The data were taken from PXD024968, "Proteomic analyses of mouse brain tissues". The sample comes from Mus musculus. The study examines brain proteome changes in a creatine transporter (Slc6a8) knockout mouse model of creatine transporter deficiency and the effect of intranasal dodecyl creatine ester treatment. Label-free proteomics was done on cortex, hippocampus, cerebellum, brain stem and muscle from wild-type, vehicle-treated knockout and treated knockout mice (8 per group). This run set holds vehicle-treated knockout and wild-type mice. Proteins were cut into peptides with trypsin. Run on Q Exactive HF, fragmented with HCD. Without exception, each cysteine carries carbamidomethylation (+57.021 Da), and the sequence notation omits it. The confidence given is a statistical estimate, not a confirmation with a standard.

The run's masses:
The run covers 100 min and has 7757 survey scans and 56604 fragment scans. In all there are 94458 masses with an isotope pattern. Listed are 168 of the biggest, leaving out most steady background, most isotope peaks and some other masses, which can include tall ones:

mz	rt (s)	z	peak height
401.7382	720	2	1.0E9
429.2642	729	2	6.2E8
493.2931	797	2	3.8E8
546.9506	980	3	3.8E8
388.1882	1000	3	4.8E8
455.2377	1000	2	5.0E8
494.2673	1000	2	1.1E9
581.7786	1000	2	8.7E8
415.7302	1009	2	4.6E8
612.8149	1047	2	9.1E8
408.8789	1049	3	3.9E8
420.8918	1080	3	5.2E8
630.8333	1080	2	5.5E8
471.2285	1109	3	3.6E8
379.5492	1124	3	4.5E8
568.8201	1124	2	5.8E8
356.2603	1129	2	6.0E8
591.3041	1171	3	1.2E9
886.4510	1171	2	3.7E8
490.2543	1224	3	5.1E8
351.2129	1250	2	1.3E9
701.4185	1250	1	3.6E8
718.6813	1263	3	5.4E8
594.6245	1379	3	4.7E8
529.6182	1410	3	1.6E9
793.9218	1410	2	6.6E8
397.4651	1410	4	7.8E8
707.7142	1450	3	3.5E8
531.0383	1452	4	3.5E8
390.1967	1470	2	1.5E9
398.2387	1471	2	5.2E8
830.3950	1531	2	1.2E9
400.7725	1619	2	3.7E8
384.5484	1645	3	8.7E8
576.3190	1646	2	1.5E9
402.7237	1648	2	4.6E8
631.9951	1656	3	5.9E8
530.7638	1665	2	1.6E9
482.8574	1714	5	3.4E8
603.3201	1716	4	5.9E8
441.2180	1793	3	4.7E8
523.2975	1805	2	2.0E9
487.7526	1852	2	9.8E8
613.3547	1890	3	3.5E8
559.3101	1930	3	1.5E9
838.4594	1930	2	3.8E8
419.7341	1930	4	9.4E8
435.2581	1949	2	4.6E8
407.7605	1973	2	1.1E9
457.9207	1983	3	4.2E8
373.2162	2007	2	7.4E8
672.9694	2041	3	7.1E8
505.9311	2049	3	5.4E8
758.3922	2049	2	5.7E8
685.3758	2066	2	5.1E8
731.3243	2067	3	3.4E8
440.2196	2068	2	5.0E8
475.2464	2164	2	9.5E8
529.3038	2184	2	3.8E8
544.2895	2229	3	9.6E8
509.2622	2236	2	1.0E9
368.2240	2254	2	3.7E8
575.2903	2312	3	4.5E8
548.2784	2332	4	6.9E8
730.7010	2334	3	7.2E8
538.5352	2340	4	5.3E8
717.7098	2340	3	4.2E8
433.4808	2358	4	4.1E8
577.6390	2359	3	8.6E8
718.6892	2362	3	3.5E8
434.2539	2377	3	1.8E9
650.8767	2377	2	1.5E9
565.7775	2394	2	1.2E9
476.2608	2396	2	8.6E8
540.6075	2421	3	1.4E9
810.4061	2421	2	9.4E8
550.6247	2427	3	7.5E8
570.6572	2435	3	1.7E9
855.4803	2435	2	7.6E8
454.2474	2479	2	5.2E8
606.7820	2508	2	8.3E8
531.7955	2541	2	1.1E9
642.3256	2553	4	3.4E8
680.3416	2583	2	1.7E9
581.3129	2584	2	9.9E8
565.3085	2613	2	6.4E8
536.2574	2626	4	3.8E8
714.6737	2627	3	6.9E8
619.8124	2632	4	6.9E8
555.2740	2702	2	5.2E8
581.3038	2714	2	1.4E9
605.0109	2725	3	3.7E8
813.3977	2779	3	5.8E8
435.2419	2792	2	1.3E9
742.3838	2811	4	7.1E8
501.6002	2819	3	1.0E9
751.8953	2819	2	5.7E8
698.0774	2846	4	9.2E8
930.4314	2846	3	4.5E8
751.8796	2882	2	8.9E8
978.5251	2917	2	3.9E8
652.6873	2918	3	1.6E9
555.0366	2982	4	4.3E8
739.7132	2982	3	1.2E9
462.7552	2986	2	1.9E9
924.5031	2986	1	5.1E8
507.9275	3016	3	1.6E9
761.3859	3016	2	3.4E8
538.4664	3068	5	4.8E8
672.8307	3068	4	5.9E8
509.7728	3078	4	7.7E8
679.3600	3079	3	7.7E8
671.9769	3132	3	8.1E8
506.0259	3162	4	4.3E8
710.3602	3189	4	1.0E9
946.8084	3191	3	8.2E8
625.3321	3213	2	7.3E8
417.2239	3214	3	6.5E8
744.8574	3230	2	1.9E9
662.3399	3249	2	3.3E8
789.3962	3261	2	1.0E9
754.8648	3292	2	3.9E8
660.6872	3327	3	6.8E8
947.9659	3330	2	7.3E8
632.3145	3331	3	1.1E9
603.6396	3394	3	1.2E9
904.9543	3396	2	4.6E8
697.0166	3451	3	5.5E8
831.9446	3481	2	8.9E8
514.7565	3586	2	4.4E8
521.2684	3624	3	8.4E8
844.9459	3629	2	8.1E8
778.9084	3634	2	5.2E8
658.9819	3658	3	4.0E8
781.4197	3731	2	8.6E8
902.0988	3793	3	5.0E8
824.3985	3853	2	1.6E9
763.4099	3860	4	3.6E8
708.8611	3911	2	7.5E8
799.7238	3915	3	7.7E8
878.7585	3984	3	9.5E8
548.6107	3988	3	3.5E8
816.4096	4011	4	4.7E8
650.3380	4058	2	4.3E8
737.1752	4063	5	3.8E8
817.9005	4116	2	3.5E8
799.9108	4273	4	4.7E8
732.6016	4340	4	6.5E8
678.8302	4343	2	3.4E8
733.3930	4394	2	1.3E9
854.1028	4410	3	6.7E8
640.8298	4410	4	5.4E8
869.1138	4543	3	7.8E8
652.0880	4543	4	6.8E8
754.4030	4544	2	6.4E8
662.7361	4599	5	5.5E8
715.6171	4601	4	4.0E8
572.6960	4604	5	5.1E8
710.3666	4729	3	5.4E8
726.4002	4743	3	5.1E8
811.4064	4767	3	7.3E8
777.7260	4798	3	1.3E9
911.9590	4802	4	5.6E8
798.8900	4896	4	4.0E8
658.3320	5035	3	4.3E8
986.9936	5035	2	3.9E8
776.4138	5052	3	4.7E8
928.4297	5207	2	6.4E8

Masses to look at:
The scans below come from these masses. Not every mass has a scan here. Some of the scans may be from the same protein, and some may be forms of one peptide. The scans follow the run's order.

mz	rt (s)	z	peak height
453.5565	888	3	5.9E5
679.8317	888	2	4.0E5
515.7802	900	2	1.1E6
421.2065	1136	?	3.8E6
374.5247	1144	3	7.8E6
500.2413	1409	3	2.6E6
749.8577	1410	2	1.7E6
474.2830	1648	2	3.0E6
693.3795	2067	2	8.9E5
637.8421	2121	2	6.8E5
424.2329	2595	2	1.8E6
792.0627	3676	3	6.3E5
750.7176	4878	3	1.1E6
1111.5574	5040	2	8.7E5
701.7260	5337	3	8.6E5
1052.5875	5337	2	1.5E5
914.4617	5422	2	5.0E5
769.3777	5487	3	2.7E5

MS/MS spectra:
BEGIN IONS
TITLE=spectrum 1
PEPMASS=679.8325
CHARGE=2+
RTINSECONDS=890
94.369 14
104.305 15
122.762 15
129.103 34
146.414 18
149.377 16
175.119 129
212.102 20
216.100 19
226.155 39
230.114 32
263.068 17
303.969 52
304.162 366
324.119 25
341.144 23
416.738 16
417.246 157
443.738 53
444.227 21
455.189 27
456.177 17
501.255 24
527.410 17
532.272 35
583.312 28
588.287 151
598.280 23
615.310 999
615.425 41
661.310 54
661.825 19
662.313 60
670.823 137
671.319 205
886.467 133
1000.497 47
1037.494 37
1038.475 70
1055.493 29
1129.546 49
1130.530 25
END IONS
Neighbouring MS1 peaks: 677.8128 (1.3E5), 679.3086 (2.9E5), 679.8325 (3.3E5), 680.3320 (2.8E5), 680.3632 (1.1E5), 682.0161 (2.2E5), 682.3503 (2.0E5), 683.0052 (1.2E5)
Top hit: QTENPKELDER
Certainty: 0.99
Other contenders: none found
Source protein: Dystrophin (Dmd, P11531)
Peak identities: 304.162 is y(2) | 671.319 is precursor-NH3++ | 670.823 is precursor-H2O++ | 886.467 is y(7) | 175.119 is y(1) | 1038.475 is b(9)-NH3 | 661.310 is y(5) | 443.738 is y(7)++ | 1129.546 is y(9) | 1000.497 is y(8) | 226.155 is PK internal | 1037.494 is b(9)-H2O | 532.272 is y(4) | 230.114 is b(2) | 1055.493 is b(9) | 583.312 is PKELD internal | 455.189 is b(4)-H2O | 341.144 is b(3)-H2O | 212.102 is b(2)-H2O | 456.177 is b(4)-NH3

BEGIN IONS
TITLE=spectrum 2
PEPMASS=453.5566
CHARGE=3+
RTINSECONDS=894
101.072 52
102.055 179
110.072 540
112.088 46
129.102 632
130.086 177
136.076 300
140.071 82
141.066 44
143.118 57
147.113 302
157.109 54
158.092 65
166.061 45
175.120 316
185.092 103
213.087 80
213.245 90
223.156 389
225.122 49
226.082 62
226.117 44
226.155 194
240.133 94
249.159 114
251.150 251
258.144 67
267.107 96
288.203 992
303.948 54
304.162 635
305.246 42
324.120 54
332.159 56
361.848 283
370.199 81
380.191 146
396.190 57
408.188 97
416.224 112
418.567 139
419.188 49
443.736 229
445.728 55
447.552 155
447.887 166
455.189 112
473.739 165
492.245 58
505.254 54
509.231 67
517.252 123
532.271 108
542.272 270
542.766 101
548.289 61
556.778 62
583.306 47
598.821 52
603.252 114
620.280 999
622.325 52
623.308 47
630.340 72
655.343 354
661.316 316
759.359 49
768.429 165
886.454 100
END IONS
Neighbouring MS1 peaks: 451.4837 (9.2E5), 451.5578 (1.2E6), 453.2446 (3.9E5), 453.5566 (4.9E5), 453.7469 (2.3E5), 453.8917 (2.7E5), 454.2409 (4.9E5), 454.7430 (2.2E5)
The same neutral mass as scan 1, in a different charge state and at about the same time. The peaks in common include scan 1's y(1), y(2), y(4), y(5), y(7) and y(7)++.
Top hit: QTENPKELDER
Certainty: 0.99
Other contenders: none found
Source protein: Dystrophin (Dmd, P11531)
Peak identities: 304.162 is y(2) | 175.120 is y(1) | 661.316 is y(5) | 443.736 is y(7)++ | 102.055 is imm(E) | 447.887 is precursor-NH3+++ | 447.552 is precursor-H2O+++ | 455.189 is b(4)-H2O | 532.271 is y(4) | 886.454 is y(7) | 213.087 is b(2)-NH3 | 158.092 is y(1)-NH3 | 492.245 is y(8)-NH3++ | 157.109 is y(1)-H2O | 101.072 is a(1) | 419.188 is y(3) | 583.306 is PKELD internal | 112.088 is imm(R-NH3)

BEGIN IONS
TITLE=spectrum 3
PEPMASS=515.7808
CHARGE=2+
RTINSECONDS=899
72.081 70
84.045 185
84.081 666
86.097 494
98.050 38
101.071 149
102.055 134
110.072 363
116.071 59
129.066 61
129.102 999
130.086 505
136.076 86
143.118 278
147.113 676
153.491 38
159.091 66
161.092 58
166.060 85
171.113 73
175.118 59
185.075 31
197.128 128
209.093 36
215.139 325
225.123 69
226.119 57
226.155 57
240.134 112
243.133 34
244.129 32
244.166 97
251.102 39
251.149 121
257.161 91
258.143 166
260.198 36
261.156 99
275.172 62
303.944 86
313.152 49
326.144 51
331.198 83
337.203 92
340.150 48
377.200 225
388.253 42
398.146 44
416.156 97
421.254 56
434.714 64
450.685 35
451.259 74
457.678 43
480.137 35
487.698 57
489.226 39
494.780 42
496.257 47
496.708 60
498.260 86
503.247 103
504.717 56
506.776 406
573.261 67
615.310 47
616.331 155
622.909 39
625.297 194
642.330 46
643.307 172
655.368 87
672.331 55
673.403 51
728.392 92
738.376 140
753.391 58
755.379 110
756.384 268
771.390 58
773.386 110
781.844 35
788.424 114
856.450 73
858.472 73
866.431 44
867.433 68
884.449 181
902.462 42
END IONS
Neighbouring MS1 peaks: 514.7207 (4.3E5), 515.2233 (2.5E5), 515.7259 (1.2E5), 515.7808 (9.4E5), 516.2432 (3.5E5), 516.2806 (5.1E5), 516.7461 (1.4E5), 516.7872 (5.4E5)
Top hit: EIDRELQK
Certainty: 0.99
Other contenders: none found
Source protein: Dystrophin (Dmd, P11531)
Peak identities: 129.102 is y(1)-H2O | 147.113 is y(1) | 84.081 is imm(K-NH3) | 130.086 is y(1)-NH3 | 86.097 is imm(L/I) | 506.776 is precursor-H2O++ | 215.139 is a(2) | 756.384 is b(6) | 625.297 is b(5)-H2O | 84.045 is imm(E-H2O) | 884.449 is b(7) | 643.307 is b(5) | 258.143 is y(2)-NH3 | 101.071 is imm(Q) | 738.376 is b(6)-H2O | 102.055 is a(1) | 788.424 is y(6) | 337.203 is y(5)++ | 728.392 is a(6) | 257.161 is y(2)-H2O | 451.259 is y(7)++ | 856.450 is a(7) | 225.123 is b(2)-H2O | 867.433 is b(7)-NH3 | 275.172 is y(2) | 771.390 is y(6)-NH3 | 673.403 is y(5) | 313.152 is b(5)-H2O++ | 340.150 is b(3)-H2O | 496.257 is b(4)-H2O | 615.310 is a(5) | 866.431 is b(7)-H2O | 388.253 is y(3) | 243.133 is b(2)
Probable second peptide in the scan: YDHLGDSPK [z=2] - 244.166 is y(2) | 331.198 is y(3) | 416.156 is b(3) | 503.247 is y(5) | 616.331 is y(6) | 753.391 is y(7)

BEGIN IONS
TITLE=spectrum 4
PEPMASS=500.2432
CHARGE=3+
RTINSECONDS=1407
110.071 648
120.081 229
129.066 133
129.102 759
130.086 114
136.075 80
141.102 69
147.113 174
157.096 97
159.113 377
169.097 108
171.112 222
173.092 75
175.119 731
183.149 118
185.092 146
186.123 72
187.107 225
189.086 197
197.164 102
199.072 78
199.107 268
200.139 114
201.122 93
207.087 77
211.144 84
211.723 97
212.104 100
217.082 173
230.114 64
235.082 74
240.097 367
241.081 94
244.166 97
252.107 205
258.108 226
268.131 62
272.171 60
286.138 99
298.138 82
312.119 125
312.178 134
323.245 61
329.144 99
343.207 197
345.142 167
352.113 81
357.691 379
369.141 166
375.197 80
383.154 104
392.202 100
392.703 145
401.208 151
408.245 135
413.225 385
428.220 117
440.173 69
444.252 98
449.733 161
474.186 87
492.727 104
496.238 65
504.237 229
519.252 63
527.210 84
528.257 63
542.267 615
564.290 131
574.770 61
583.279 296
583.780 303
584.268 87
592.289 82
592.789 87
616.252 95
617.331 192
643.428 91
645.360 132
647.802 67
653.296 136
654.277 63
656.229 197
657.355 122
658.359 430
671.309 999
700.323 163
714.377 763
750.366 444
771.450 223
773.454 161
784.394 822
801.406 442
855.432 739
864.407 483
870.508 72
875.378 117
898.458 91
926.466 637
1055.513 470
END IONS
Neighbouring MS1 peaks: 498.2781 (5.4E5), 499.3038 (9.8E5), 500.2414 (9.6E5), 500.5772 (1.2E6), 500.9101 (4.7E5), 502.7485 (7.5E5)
Top hit: VSEQEAALEETHR
Certainty: 0.99
Other contenders: none found
Source protein: Dystrophin (Dmd, P11531)
Peak identities: 671.309 is y(5) | 784.394 is y(6) | 855.432 is y(7) | 175.119 is y(1) | 110.071 is imm(H) | 926.466 is y(8) | 542.267 is y(4) | 1055.513 is y(9) | 413.225 is y(3) | 159.113 is a(2) | 240.097 is EQ-H2O internal | 583.780 is y(10)-NH3++ | 583.279 is y(10)-H2O++ | 258.108 is EQ internal | 187.107 is b(2) | 189.086 is SE-CO internal | 217.082 is SE internal | 345.142 is SEQ internal | 700.323 is y(12)++ | 392.703 is y(6)++ | 653.296 is y(5)-H2O | 312.178 is y(2) | 428.220 is y(7)++ | 169.097 is b(2)-H2O | 329.144 is QEA internal | 592.789 is y(10)++ 13C | 474.186 is SEQE internal | 592.289 is y(10)++ | 298.138 is b(3)-H2O | 199.072 is SE-H2O internal | 647.802 is y(11)-H2O++ | 230.114 is EQ-CO internal | 528.257 is y(9)++ | 519.252 is y(9)-H2O++ | 654.277 is y(5)-NH3
Probable second peptide in the scan: TPSPIEAER [z=2] - 199.107 is b(2) | 286.138 is b(3) | 375.197 is y(3) | 714.377 is y(6) | 801.406 is y(7) | 898.458 is y(8)

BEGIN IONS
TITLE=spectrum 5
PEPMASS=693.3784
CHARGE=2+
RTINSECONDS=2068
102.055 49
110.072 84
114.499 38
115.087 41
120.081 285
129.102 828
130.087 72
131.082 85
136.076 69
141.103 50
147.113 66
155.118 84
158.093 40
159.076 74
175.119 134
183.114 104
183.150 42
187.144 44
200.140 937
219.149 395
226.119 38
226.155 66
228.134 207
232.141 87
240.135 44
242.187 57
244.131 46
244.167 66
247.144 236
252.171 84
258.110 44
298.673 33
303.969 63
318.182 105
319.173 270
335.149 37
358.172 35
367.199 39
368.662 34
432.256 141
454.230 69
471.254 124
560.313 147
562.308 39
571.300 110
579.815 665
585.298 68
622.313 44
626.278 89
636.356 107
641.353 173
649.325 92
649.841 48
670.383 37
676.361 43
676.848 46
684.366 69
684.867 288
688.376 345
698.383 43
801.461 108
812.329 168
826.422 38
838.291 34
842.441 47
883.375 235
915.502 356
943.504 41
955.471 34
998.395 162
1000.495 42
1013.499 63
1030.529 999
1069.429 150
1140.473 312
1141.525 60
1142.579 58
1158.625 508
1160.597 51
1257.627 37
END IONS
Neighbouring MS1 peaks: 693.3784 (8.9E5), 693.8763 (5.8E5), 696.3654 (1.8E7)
Top hit: NIKDNLQQISGR
Certainty: 0.99
Other contenders: none found
Source protein: Dystrophin (Dmd, P11531)
Peak identities: 1030.529 is y(9) | 200.140 is a(2) | 579.815 is y(10)++ | 1158.625 is y(10) | 915.502 is y(8) | 688.376 is y(6) | 684.867 is precursor-NH3++ | 319.173 is y(3) | 228.134 is b(2) | 560.313 is y(5) | 432.256 is y(4) | 175.119 is y(1) | 471.254 is b(4) | 571.300 is y(10)-NH3++ | 801.461 is y(7) | 636.356 is y(11)++ | 232.141 is y(2) | 684.366 is precursor-H2O++ | 454.230 is b(4)-NH3 | 585.298 is b(5) | 1013.499 is y(9)-NH3 | 242.187 is IK internal | 244.131 is KD internal | 698.383 is b(6) | 158.093 is y(1)-NH3 | 358.172 is KDN internal
Probable second peptide in the scan: FVAADAGEYQCR [z=2] - 247.144 is b(2) | 318.182 is b(3) | 335.149 is y(2) | 883.375 is y(7) | 998.395 is y(8) | 1140.473 is y(10)

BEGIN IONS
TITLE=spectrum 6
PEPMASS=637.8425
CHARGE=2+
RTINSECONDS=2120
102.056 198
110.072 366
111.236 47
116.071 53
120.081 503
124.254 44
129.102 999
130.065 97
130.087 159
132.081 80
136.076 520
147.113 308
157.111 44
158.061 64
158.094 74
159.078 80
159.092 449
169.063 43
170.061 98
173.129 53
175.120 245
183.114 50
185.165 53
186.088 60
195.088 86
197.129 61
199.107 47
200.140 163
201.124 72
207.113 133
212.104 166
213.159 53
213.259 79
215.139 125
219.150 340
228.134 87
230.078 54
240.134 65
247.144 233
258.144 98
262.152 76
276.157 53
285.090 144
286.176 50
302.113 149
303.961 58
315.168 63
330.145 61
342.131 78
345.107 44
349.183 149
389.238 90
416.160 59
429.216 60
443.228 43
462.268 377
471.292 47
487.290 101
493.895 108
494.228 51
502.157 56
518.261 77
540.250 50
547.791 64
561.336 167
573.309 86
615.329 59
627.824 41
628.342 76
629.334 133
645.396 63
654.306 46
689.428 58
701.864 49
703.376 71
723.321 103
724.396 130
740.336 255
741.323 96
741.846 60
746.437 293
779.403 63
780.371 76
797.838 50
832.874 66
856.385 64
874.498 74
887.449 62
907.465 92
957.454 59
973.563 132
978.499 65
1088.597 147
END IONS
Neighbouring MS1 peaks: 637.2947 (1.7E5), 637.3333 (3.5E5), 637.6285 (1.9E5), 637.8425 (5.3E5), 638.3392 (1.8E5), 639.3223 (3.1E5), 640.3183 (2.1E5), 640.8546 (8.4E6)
Top hit: WDNLTQKLEK
Certainty: 0.99
Other contenders: none found
Source protein: Dystrophin (Dmd, P11531)
Peak identities: 129.102 is y(1)-H2O | 159.092 is imm(W) | 147.113 is y(1) | 746.437 is y(6) | 740.336 is b(6)-H2O | 102.056 is imm(E) | 130.087 is y(1)-NH3 | 302.113 is b(2) | 1088.597 is y(9) | 629.334 is precursor-NH3++ | 973.563 is y(8) | 487.290 is y(8)++ | 258.144 is y(2)-H2O | 741.323 is b(6)-NH3 | 389.238 is y(3) | 645.396 is y(5) | 416.160 is b(3) | 276.157 is y(2) | 471.292 is LTQK internal
Probable second peptide in the scan: VFANPEDCAGFGKGENAK [z=3] - 247.144 is b(2) | 518.261 is y(5) | 703.376 is y(7) | 907.465 is y(9) | 978.499 is y(10)

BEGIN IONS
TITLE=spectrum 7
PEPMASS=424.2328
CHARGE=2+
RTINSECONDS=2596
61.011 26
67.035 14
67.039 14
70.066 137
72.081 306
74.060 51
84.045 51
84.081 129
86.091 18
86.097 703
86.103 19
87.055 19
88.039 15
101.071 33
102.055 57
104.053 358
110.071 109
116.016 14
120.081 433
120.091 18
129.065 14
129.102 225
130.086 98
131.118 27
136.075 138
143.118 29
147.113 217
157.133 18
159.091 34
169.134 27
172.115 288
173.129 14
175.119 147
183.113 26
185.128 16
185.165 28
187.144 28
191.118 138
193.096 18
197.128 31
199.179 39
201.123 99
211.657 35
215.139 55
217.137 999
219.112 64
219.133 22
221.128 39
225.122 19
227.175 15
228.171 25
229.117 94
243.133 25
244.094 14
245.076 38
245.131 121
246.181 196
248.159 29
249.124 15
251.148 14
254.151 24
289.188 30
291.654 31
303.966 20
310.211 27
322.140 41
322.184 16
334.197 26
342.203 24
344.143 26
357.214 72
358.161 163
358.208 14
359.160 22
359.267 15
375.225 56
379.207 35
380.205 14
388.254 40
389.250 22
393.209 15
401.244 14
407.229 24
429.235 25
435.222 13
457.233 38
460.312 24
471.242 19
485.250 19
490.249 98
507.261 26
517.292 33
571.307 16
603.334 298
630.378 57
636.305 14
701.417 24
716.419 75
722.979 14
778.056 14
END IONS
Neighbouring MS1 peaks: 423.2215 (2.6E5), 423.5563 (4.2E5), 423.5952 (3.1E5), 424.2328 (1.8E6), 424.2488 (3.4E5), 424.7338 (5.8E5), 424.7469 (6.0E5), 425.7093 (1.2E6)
Top hit: MILDEVK
Certainty: 0.99
Other contenders: none found
Source protein: Dystrophin (Dmd, P11531)
Peak identities: 217.137 is a(2) | 86.097 is imm(L/I) | 104.053 is imm(M) | 72.081 is imm(V) | 603.334 is y(5) | 129.102 is y(1)-H2O | 147.113 is y(1) | 246.181 is y(2) | 358.161 is LDE internal | 84.081 is imm(K-NH3) | 245.131 is b(2) | 201.123 is LD-CO internal | 130.086 is y(1)-NH3 | 490.249 is y(4) | 229.117 is LD internal | 716.419 is y(6) | 357.214 is y(3)-H2O | 102.055 is imm(E) | 375.225 is y(3) | 84.045 is imm(E-H2O) | 199.179 is IL-CO internal | 245.076 is DE internal | 457.233 is LDEV internal | 344.143 is DEV internal | 228.171 is y(2)-H2O | 342.203 is ILD internal | 471.242 is ILDE internal | 88.039 is imm(D) | 227.175 is IL internal

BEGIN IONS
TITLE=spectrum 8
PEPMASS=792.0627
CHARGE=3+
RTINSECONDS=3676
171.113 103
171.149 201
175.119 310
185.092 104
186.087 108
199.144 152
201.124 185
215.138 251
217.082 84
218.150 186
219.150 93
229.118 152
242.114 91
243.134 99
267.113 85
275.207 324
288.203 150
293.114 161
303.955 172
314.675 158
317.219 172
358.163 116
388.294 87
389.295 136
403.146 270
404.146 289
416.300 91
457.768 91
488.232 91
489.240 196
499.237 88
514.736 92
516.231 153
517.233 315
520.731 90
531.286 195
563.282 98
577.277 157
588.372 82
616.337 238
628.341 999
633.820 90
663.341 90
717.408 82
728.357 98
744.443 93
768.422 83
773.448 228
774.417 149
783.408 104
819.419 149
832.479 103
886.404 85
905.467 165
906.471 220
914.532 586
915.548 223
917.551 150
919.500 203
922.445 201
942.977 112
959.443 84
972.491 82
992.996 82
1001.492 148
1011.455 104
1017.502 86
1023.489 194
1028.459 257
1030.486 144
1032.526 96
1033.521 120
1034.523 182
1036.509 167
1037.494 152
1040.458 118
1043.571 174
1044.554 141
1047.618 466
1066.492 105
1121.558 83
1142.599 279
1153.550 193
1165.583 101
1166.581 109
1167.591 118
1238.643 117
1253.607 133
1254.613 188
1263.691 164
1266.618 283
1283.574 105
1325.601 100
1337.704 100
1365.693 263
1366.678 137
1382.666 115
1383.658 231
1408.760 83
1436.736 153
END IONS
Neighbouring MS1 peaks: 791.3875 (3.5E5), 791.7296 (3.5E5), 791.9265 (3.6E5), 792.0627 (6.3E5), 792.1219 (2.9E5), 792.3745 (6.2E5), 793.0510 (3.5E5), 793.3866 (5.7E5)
Top hit: QAEGLSENGAAMAVEPTQIQLSK via the M+2 peak
Certainty: 0.60
Other contenders: none of these (confidence 0.40)
Source protein: Dystrophin (Dmd, P11531), if the peptide is right
Peak identities: 914.532 is y(8) | 1028.459 is b(11) | 1043.571 is y(9) | 457.768 is y(8)++ | 588.372 is y(5)

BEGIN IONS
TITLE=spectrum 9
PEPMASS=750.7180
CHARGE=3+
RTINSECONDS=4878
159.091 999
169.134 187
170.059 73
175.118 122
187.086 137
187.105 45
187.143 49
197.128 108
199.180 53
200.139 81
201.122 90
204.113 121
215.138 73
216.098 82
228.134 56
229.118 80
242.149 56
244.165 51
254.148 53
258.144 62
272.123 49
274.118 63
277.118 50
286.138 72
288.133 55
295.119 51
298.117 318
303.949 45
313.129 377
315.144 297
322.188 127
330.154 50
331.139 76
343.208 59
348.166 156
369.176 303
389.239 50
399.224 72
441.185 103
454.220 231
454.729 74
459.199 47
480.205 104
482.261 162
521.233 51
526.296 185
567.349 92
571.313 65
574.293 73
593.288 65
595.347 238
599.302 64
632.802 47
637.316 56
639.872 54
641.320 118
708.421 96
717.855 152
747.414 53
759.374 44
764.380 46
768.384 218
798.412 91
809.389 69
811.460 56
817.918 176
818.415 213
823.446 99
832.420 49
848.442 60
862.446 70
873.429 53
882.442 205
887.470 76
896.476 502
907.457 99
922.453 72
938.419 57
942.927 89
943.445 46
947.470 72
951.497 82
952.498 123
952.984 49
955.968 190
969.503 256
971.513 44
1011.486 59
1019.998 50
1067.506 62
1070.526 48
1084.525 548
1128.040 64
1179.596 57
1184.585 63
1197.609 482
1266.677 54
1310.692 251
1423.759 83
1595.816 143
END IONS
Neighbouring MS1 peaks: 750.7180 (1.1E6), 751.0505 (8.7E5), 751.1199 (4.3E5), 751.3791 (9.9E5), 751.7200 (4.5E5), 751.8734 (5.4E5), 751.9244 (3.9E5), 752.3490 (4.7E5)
Top hit: GSWQPVGDLLIDSLQDHLEK
Certainty: 0.99
Other contenders: none found
Source protein: Dystrophin (Dmd, P11531)
Peak identities: 159.091 is imm(W) | 1084.525 is y(9) | 896.476 is y(16)++ | 1197.609 is y(10) | 313.129 is b(3)-H2O | 369.176 is PVGD internal | 969.503 is y(8) | 1310.692 is y(11) | 595.347 is PVGDLL internal | 526.296 is y(4) | 482.261 is PVGDL internal | 1595.816 is y(14) | 641.320 is y(5) | 441.185 is b(4)-H2O | 798.412 is y(14)++ | 1423.759 is y(12) | 951.497 is y(8)-H2O | 887.470 is y(16)-H2O++ | 331.139 is b(3) | 399.224 is GDLL internal | 922.453 is b(9)-H2O | 286.138 is GDL internal | 599.302 is y(10)++ | 258.144 is y(2)-H2O | 1067.506 is y(9)-NH3 | 1179.596 is y(10)-H2O | 637.316 is b(6)-H2O | 254.148 is PVG internal | 389.239 is y(3) | 272.123 is VGD internal | 459.199 is b(4)

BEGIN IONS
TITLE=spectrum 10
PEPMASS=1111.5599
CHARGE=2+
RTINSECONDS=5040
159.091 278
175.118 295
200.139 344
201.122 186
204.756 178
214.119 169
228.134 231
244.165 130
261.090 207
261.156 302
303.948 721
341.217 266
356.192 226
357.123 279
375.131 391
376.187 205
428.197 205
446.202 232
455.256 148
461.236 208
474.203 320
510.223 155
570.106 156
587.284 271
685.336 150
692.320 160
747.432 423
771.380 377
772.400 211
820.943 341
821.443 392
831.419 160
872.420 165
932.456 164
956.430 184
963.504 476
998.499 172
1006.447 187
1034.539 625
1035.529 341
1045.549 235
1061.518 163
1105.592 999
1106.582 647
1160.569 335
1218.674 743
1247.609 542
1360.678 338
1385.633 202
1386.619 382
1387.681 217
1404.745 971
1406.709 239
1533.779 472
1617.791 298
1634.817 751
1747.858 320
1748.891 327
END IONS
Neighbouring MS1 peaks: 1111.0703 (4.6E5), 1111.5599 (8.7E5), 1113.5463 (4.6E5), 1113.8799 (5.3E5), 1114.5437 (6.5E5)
Top hit: EMNVLTEWLAATDTELTKR via the M+1 peak
Certainty: 0.99
Other contenders: none found
Source protein: Dystrophin (Dmd, P11531)
Peak identities: 1105.592 is y(10) | 1404.745 is y(12) | 1634.817 is y(14) | 1218.674 is y(11) | 1034.539 is y(9) | 963.504 is y(8) | 1533.779 is y(13) | 747.432 is y(6) | 375.131 is b(3) | 474.203 is b(4) | 1617.791 is y(14)-NH3 | 175.118 is y(1) | 357.123 is b(3)-H2O | 159.091 is imm(W) | 587.284 is b(5) | 446.202 is a(4) | 261.090 is b(2) | 214.119 is NV internal

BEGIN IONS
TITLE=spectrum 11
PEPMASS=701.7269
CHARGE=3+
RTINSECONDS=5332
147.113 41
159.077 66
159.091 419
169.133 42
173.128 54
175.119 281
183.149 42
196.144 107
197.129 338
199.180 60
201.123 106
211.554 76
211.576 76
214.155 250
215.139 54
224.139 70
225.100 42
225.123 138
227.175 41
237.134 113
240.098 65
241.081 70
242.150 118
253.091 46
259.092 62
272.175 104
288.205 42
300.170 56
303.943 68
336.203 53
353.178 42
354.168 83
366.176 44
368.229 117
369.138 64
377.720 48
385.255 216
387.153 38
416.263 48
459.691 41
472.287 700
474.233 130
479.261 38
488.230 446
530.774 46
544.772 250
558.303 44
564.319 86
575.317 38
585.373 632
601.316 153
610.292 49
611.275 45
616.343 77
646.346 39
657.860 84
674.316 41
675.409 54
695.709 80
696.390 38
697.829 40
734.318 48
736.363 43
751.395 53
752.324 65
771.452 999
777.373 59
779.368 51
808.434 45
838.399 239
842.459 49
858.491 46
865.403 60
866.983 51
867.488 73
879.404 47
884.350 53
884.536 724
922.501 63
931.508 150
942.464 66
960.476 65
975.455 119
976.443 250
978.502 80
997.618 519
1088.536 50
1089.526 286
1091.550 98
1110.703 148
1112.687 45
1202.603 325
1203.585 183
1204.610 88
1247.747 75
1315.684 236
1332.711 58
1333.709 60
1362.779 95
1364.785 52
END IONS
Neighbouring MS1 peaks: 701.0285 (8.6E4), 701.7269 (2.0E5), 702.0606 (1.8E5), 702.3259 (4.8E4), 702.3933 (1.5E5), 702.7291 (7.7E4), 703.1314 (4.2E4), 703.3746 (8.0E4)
Top hit: QLEEQLDHLLLWLSPIR
Certainty: 0.99
Other contenders: none found
Source protein: Dystrophin (Dmd, P11531)
Peak identities: 771.452 is y(6) | 884.536 is y(7) | 472.287 is y(4) | 585.373 is y(5) | 997.618 is y(8) | 488.230 is b(8)-H2O++ | 159.091 is imm(W) | 1202.603 is b(10)-NH3 | 1089.526 is b(9)-NH3 | 175.119 is y(1) | 544.772 is b(9)-H2O++ | 976.443 is b(8)-NH3 | 214.155 is a(2) | 838.399 is b(7)-H2O | 1315.684 is b(11)-NH3 | 385.255 is y(3) | 601.316 is b(10)-H2O++ | 931.508 is y(15)++ | 1110.703 is y(9) | 225.123 is b(2)-NH3 | 975.455 is b(8)-H2O | 242.150 is b(2) | 368.229 is y(3)-NH3 | 201.123 is LS internal | 272.175 is LW-CO internal | 1362.779 is y(11) | 657.860 is b(11)-H2O++ | 354.168 is b(3)-NH3 | 695.709 is precursor-H2O+++ | 1247.747 is y(10) | 867.488 is y(14)++ 13C | 241.081 is EE-H2O internal | 224.139 is b(2)-H2O | 369.138 is EEQ-H2O internal | 922.501 is y(15)-H2O++ | 259.092 is EE internal | 199.180 is LL-CO internal | 1333.709 is b(11) 13C | 1332.711 is b(11) | 300.170 is LW internal | 173.128 is LS-CO internal | 751.395 is b(12)-NH3++ | 866.983 is y(14)++ | 1088.536 is b(9)-H2O | 610.292 is b(5)-H2O | 377.720 is y(6)-NH3++ | 253.091 is DH internal | 611.275 is b(5)-NH3 | 366.176 is LDH internal | 288.205 is y(2) | 353.178 is b(3)-H2O | 225.100 is DH-CO internal | 227.175 is LL internal | 479.261 is LDHL internal | 387.153 is EEQ internal

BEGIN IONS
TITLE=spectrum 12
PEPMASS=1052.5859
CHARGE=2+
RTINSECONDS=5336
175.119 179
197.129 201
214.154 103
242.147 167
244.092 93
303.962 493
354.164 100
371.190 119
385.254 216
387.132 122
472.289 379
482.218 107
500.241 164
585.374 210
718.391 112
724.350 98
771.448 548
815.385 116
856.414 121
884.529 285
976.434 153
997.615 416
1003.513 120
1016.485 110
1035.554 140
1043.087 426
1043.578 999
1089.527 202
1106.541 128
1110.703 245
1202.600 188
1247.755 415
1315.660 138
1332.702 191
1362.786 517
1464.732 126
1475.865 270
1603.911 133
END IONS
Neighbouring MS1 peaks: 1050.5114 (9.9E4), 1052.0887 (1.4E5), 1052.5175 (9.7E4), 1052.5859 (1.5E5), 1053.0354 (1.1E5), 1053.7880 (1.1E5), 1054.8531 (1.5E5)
Top hit: QLEEQLDHLLLWLSPIR via the M+1 peak
Certainty: 0.99
Other contenders: none found
Source protein: Dystrophin (Dmd, P11531)
Peak identities: 1043.578 is precursor-NH3++ | 771.448 is y(6) | 1362.786 is y(11) | 1043.087 is precursor-H2O++ | 997.615 is y(8) | 1247.755 is y(10) | 472.289 is y(4) | 884.529 is y(7) | 1475.865 is y(12) | 1110.703 is y(9) | 385.254 is y(3) | 585.374 is y(5) | 1089.527 is b(9)-NH3 | 1332.702 is b(11) | 1202.600 is b(10)-NH3 | 175.119 is y(1) | 242.147 is b(2) | 500.241 is b(4) | 976.434 is b(8)-NH3 | 1603.911 is y(13) | 1106.541 is b(9) | 856.414 is b(7) | 371.190 is b(3) | 482.218 is b(4)-H2O | 214.154 is a(2) | 354.164 is b(3)-NH3 | 724.350 is b(6)-NH3

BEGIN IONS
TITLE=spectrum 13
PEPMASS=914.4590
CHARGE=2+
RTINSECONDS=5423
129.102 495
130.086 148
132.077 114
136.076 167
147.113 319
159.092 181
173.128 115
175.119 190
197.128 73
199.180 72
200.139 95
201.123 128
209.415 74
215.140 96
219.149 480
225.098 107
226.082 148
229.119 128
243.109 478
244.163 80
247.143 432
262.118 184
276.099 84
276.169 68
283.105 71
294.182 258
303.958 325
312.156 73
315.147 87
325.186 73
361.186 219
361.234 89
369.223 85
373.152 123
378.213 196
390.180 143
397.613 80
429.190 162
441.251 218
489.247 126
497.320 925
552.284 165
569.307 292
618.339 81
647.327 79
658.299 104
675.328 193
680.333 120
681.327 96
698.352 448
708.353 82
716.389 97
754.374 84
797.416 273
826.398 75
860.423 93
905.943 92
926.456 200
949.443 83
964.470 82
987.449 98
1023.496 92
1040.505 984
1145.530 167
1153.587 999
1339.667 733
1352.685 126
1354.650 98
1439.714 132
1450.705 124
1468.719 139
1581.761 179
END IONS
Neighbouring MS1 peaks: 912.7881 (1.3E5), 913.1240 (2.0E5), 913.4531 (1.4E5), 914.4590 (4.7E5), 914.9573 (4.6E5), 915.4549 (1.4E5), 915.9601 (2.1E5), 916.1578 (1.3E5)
Top hit: VFNQWLNEVEQFFK
Certainty: 0.99
Other contenders: none found
Source protein: Dystrophin (Dmd, P11531)
Peak identities: 1153.587 is y(9) | 1040.505 is y(8) | 1339.667 is y(10) | 129.102 is y(1)-H2O | 219.149 is a(2) | 243.109 is NQ internal | 698.352 is y(5) | 247.143 is b(2) | 147.113 is y(1) | 569.307 is y(4) | 797.416 is y(6) | 294.182 is y(2) | 361.186 is b(3) | 441.251 is y(3) | 926.456 is y(7) | 675.328 is b(5) | 262.118 is FN internal | 159.092 is imm(W) | 1581.761 is y(12) | 552.284 is y(4)-NH3 | 429.190 is NQW internal | 130.086 is y(1)-NH3 | 390.180 is FNQ internal | 201.123 is EV-CO internal | 229.119 is EV internal | 489.247 is b(4) | 1450.705 is y(11)-NH3 | 680.333 is y(5)-H2O | 658.299 is b(5)-NH3 | 681.327 is y(5)-NH3 | 905.943 is precursor-NH3++ | 1023.496 is y(8)-NH3 | 315.147 is QW internal | 647.327 is a(5) | 276.169 is y(2)-H2O

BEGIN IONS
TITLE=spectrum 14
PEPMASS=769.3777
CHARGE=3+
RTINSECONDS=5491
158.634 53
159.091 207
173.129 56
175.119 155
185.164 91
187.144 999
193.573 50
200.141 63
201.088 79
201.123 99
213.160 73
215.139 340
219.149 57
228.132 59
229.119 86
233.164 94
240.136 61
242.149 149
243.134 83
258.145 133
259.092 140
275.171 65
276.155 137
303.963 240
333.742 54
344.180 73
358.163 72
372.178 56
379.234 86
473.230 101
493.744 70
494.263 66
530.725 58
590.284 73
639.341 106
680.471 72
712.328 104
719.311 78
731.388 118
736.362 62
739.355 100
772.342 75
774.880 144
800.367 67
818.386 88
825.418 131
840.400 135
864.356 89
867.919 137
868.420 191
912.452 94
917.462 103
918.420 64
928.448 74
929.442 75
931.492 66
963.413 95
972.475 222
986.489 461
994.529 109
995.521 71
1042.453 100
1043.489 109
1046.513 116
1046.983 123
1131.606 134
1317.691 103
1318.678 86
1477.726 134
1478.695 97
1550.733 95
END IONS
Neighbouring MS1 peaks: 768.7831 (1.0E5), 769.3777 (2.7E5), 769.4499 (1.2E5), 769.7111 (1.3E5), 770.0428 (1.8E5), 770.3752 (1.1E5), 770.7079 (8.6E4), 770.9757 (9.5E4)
Top hit: TLEEVWACWHELLSYLEK
Certainty: 0.99
Other contenders: none found
Source protein: Dystrophin (Dmd, P11531)
Peak identities: 187.144 is a(2) | 215.139 is b(2) | 159.091 is imm(W) | 868.420 is y(13)++ 13C | 774.880 is y(12)++ | 867.919 is y(13)++ | 276.155 is y(2) | 1477.726 is y(11) | 1131.606 is y(9) | 258.145 is y(2)-H2O | 1046.513 is y(16)++ | 994.529 is y(8) | 639.341 is y(5) | 917.462 is y(14)++ | 1317.691 is y(10) | 473.230 is b(4) | 739.355 is y(11)++ | 344.180 is b(3) | 358.163 is EEV internal | 372.178 is LEE internal

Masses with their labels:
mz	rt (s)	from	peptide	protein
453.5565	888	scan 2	QTENPKELDER	Dmd
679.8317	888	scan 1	QTENPKELDER	Dmd
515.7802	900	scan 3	EIDRELQK	Dmd
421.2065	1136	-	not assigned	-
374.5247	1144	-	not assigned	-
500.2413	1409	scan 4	VSEQEAALEETHR	Dmd
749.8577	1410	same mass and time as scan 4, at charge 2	VSEQEAALEETHR	Dmd
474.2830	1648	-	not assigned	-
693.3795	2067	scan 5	NIKDNLQQISGR	Dmd
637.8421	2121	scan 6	WDNLTQKLEK	Dmd
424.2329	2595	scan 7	MILDEVK	Dmd
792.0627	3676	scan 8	QAEGLSENGAAMAVEPTQIQLSK via the M+2 peak (uncertain)	Dmd, if the peptide is right
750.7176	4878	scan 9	GSWQPVGDLLIDSLQDHLEK	Dmd
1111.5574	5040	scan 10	EMNVLTEWLAATDTELTKR via the M+1 peak	Dmd
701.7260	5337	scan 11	QLEEQLDHLLLWLSPIR	Dmd
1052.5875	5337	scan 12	QLEEQLDHLLLWLSPIR via the M+1 peak	Dmd
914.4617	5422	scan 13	VFNQWLNEVEQFFK	Dmd
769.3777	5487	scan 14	TLEEVWACWHELLSYLEK	Dmd

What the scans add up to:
- Scans 1, 2, 3, 4, 5, 6, 7, 9, 10, 11, 12, 13 and 14: 11 peptides of Dystrophin (Dmd, P11531). These scans cover residues 653-662, 1262-1279, 1478-1484, 1536-1546, 1581-1599, 1916-1923, 2042-2053, 2117-2130, 2325-2341, 2670-2682 and 2951-2970 of its 3678 residues. Scan 8 may belong here too.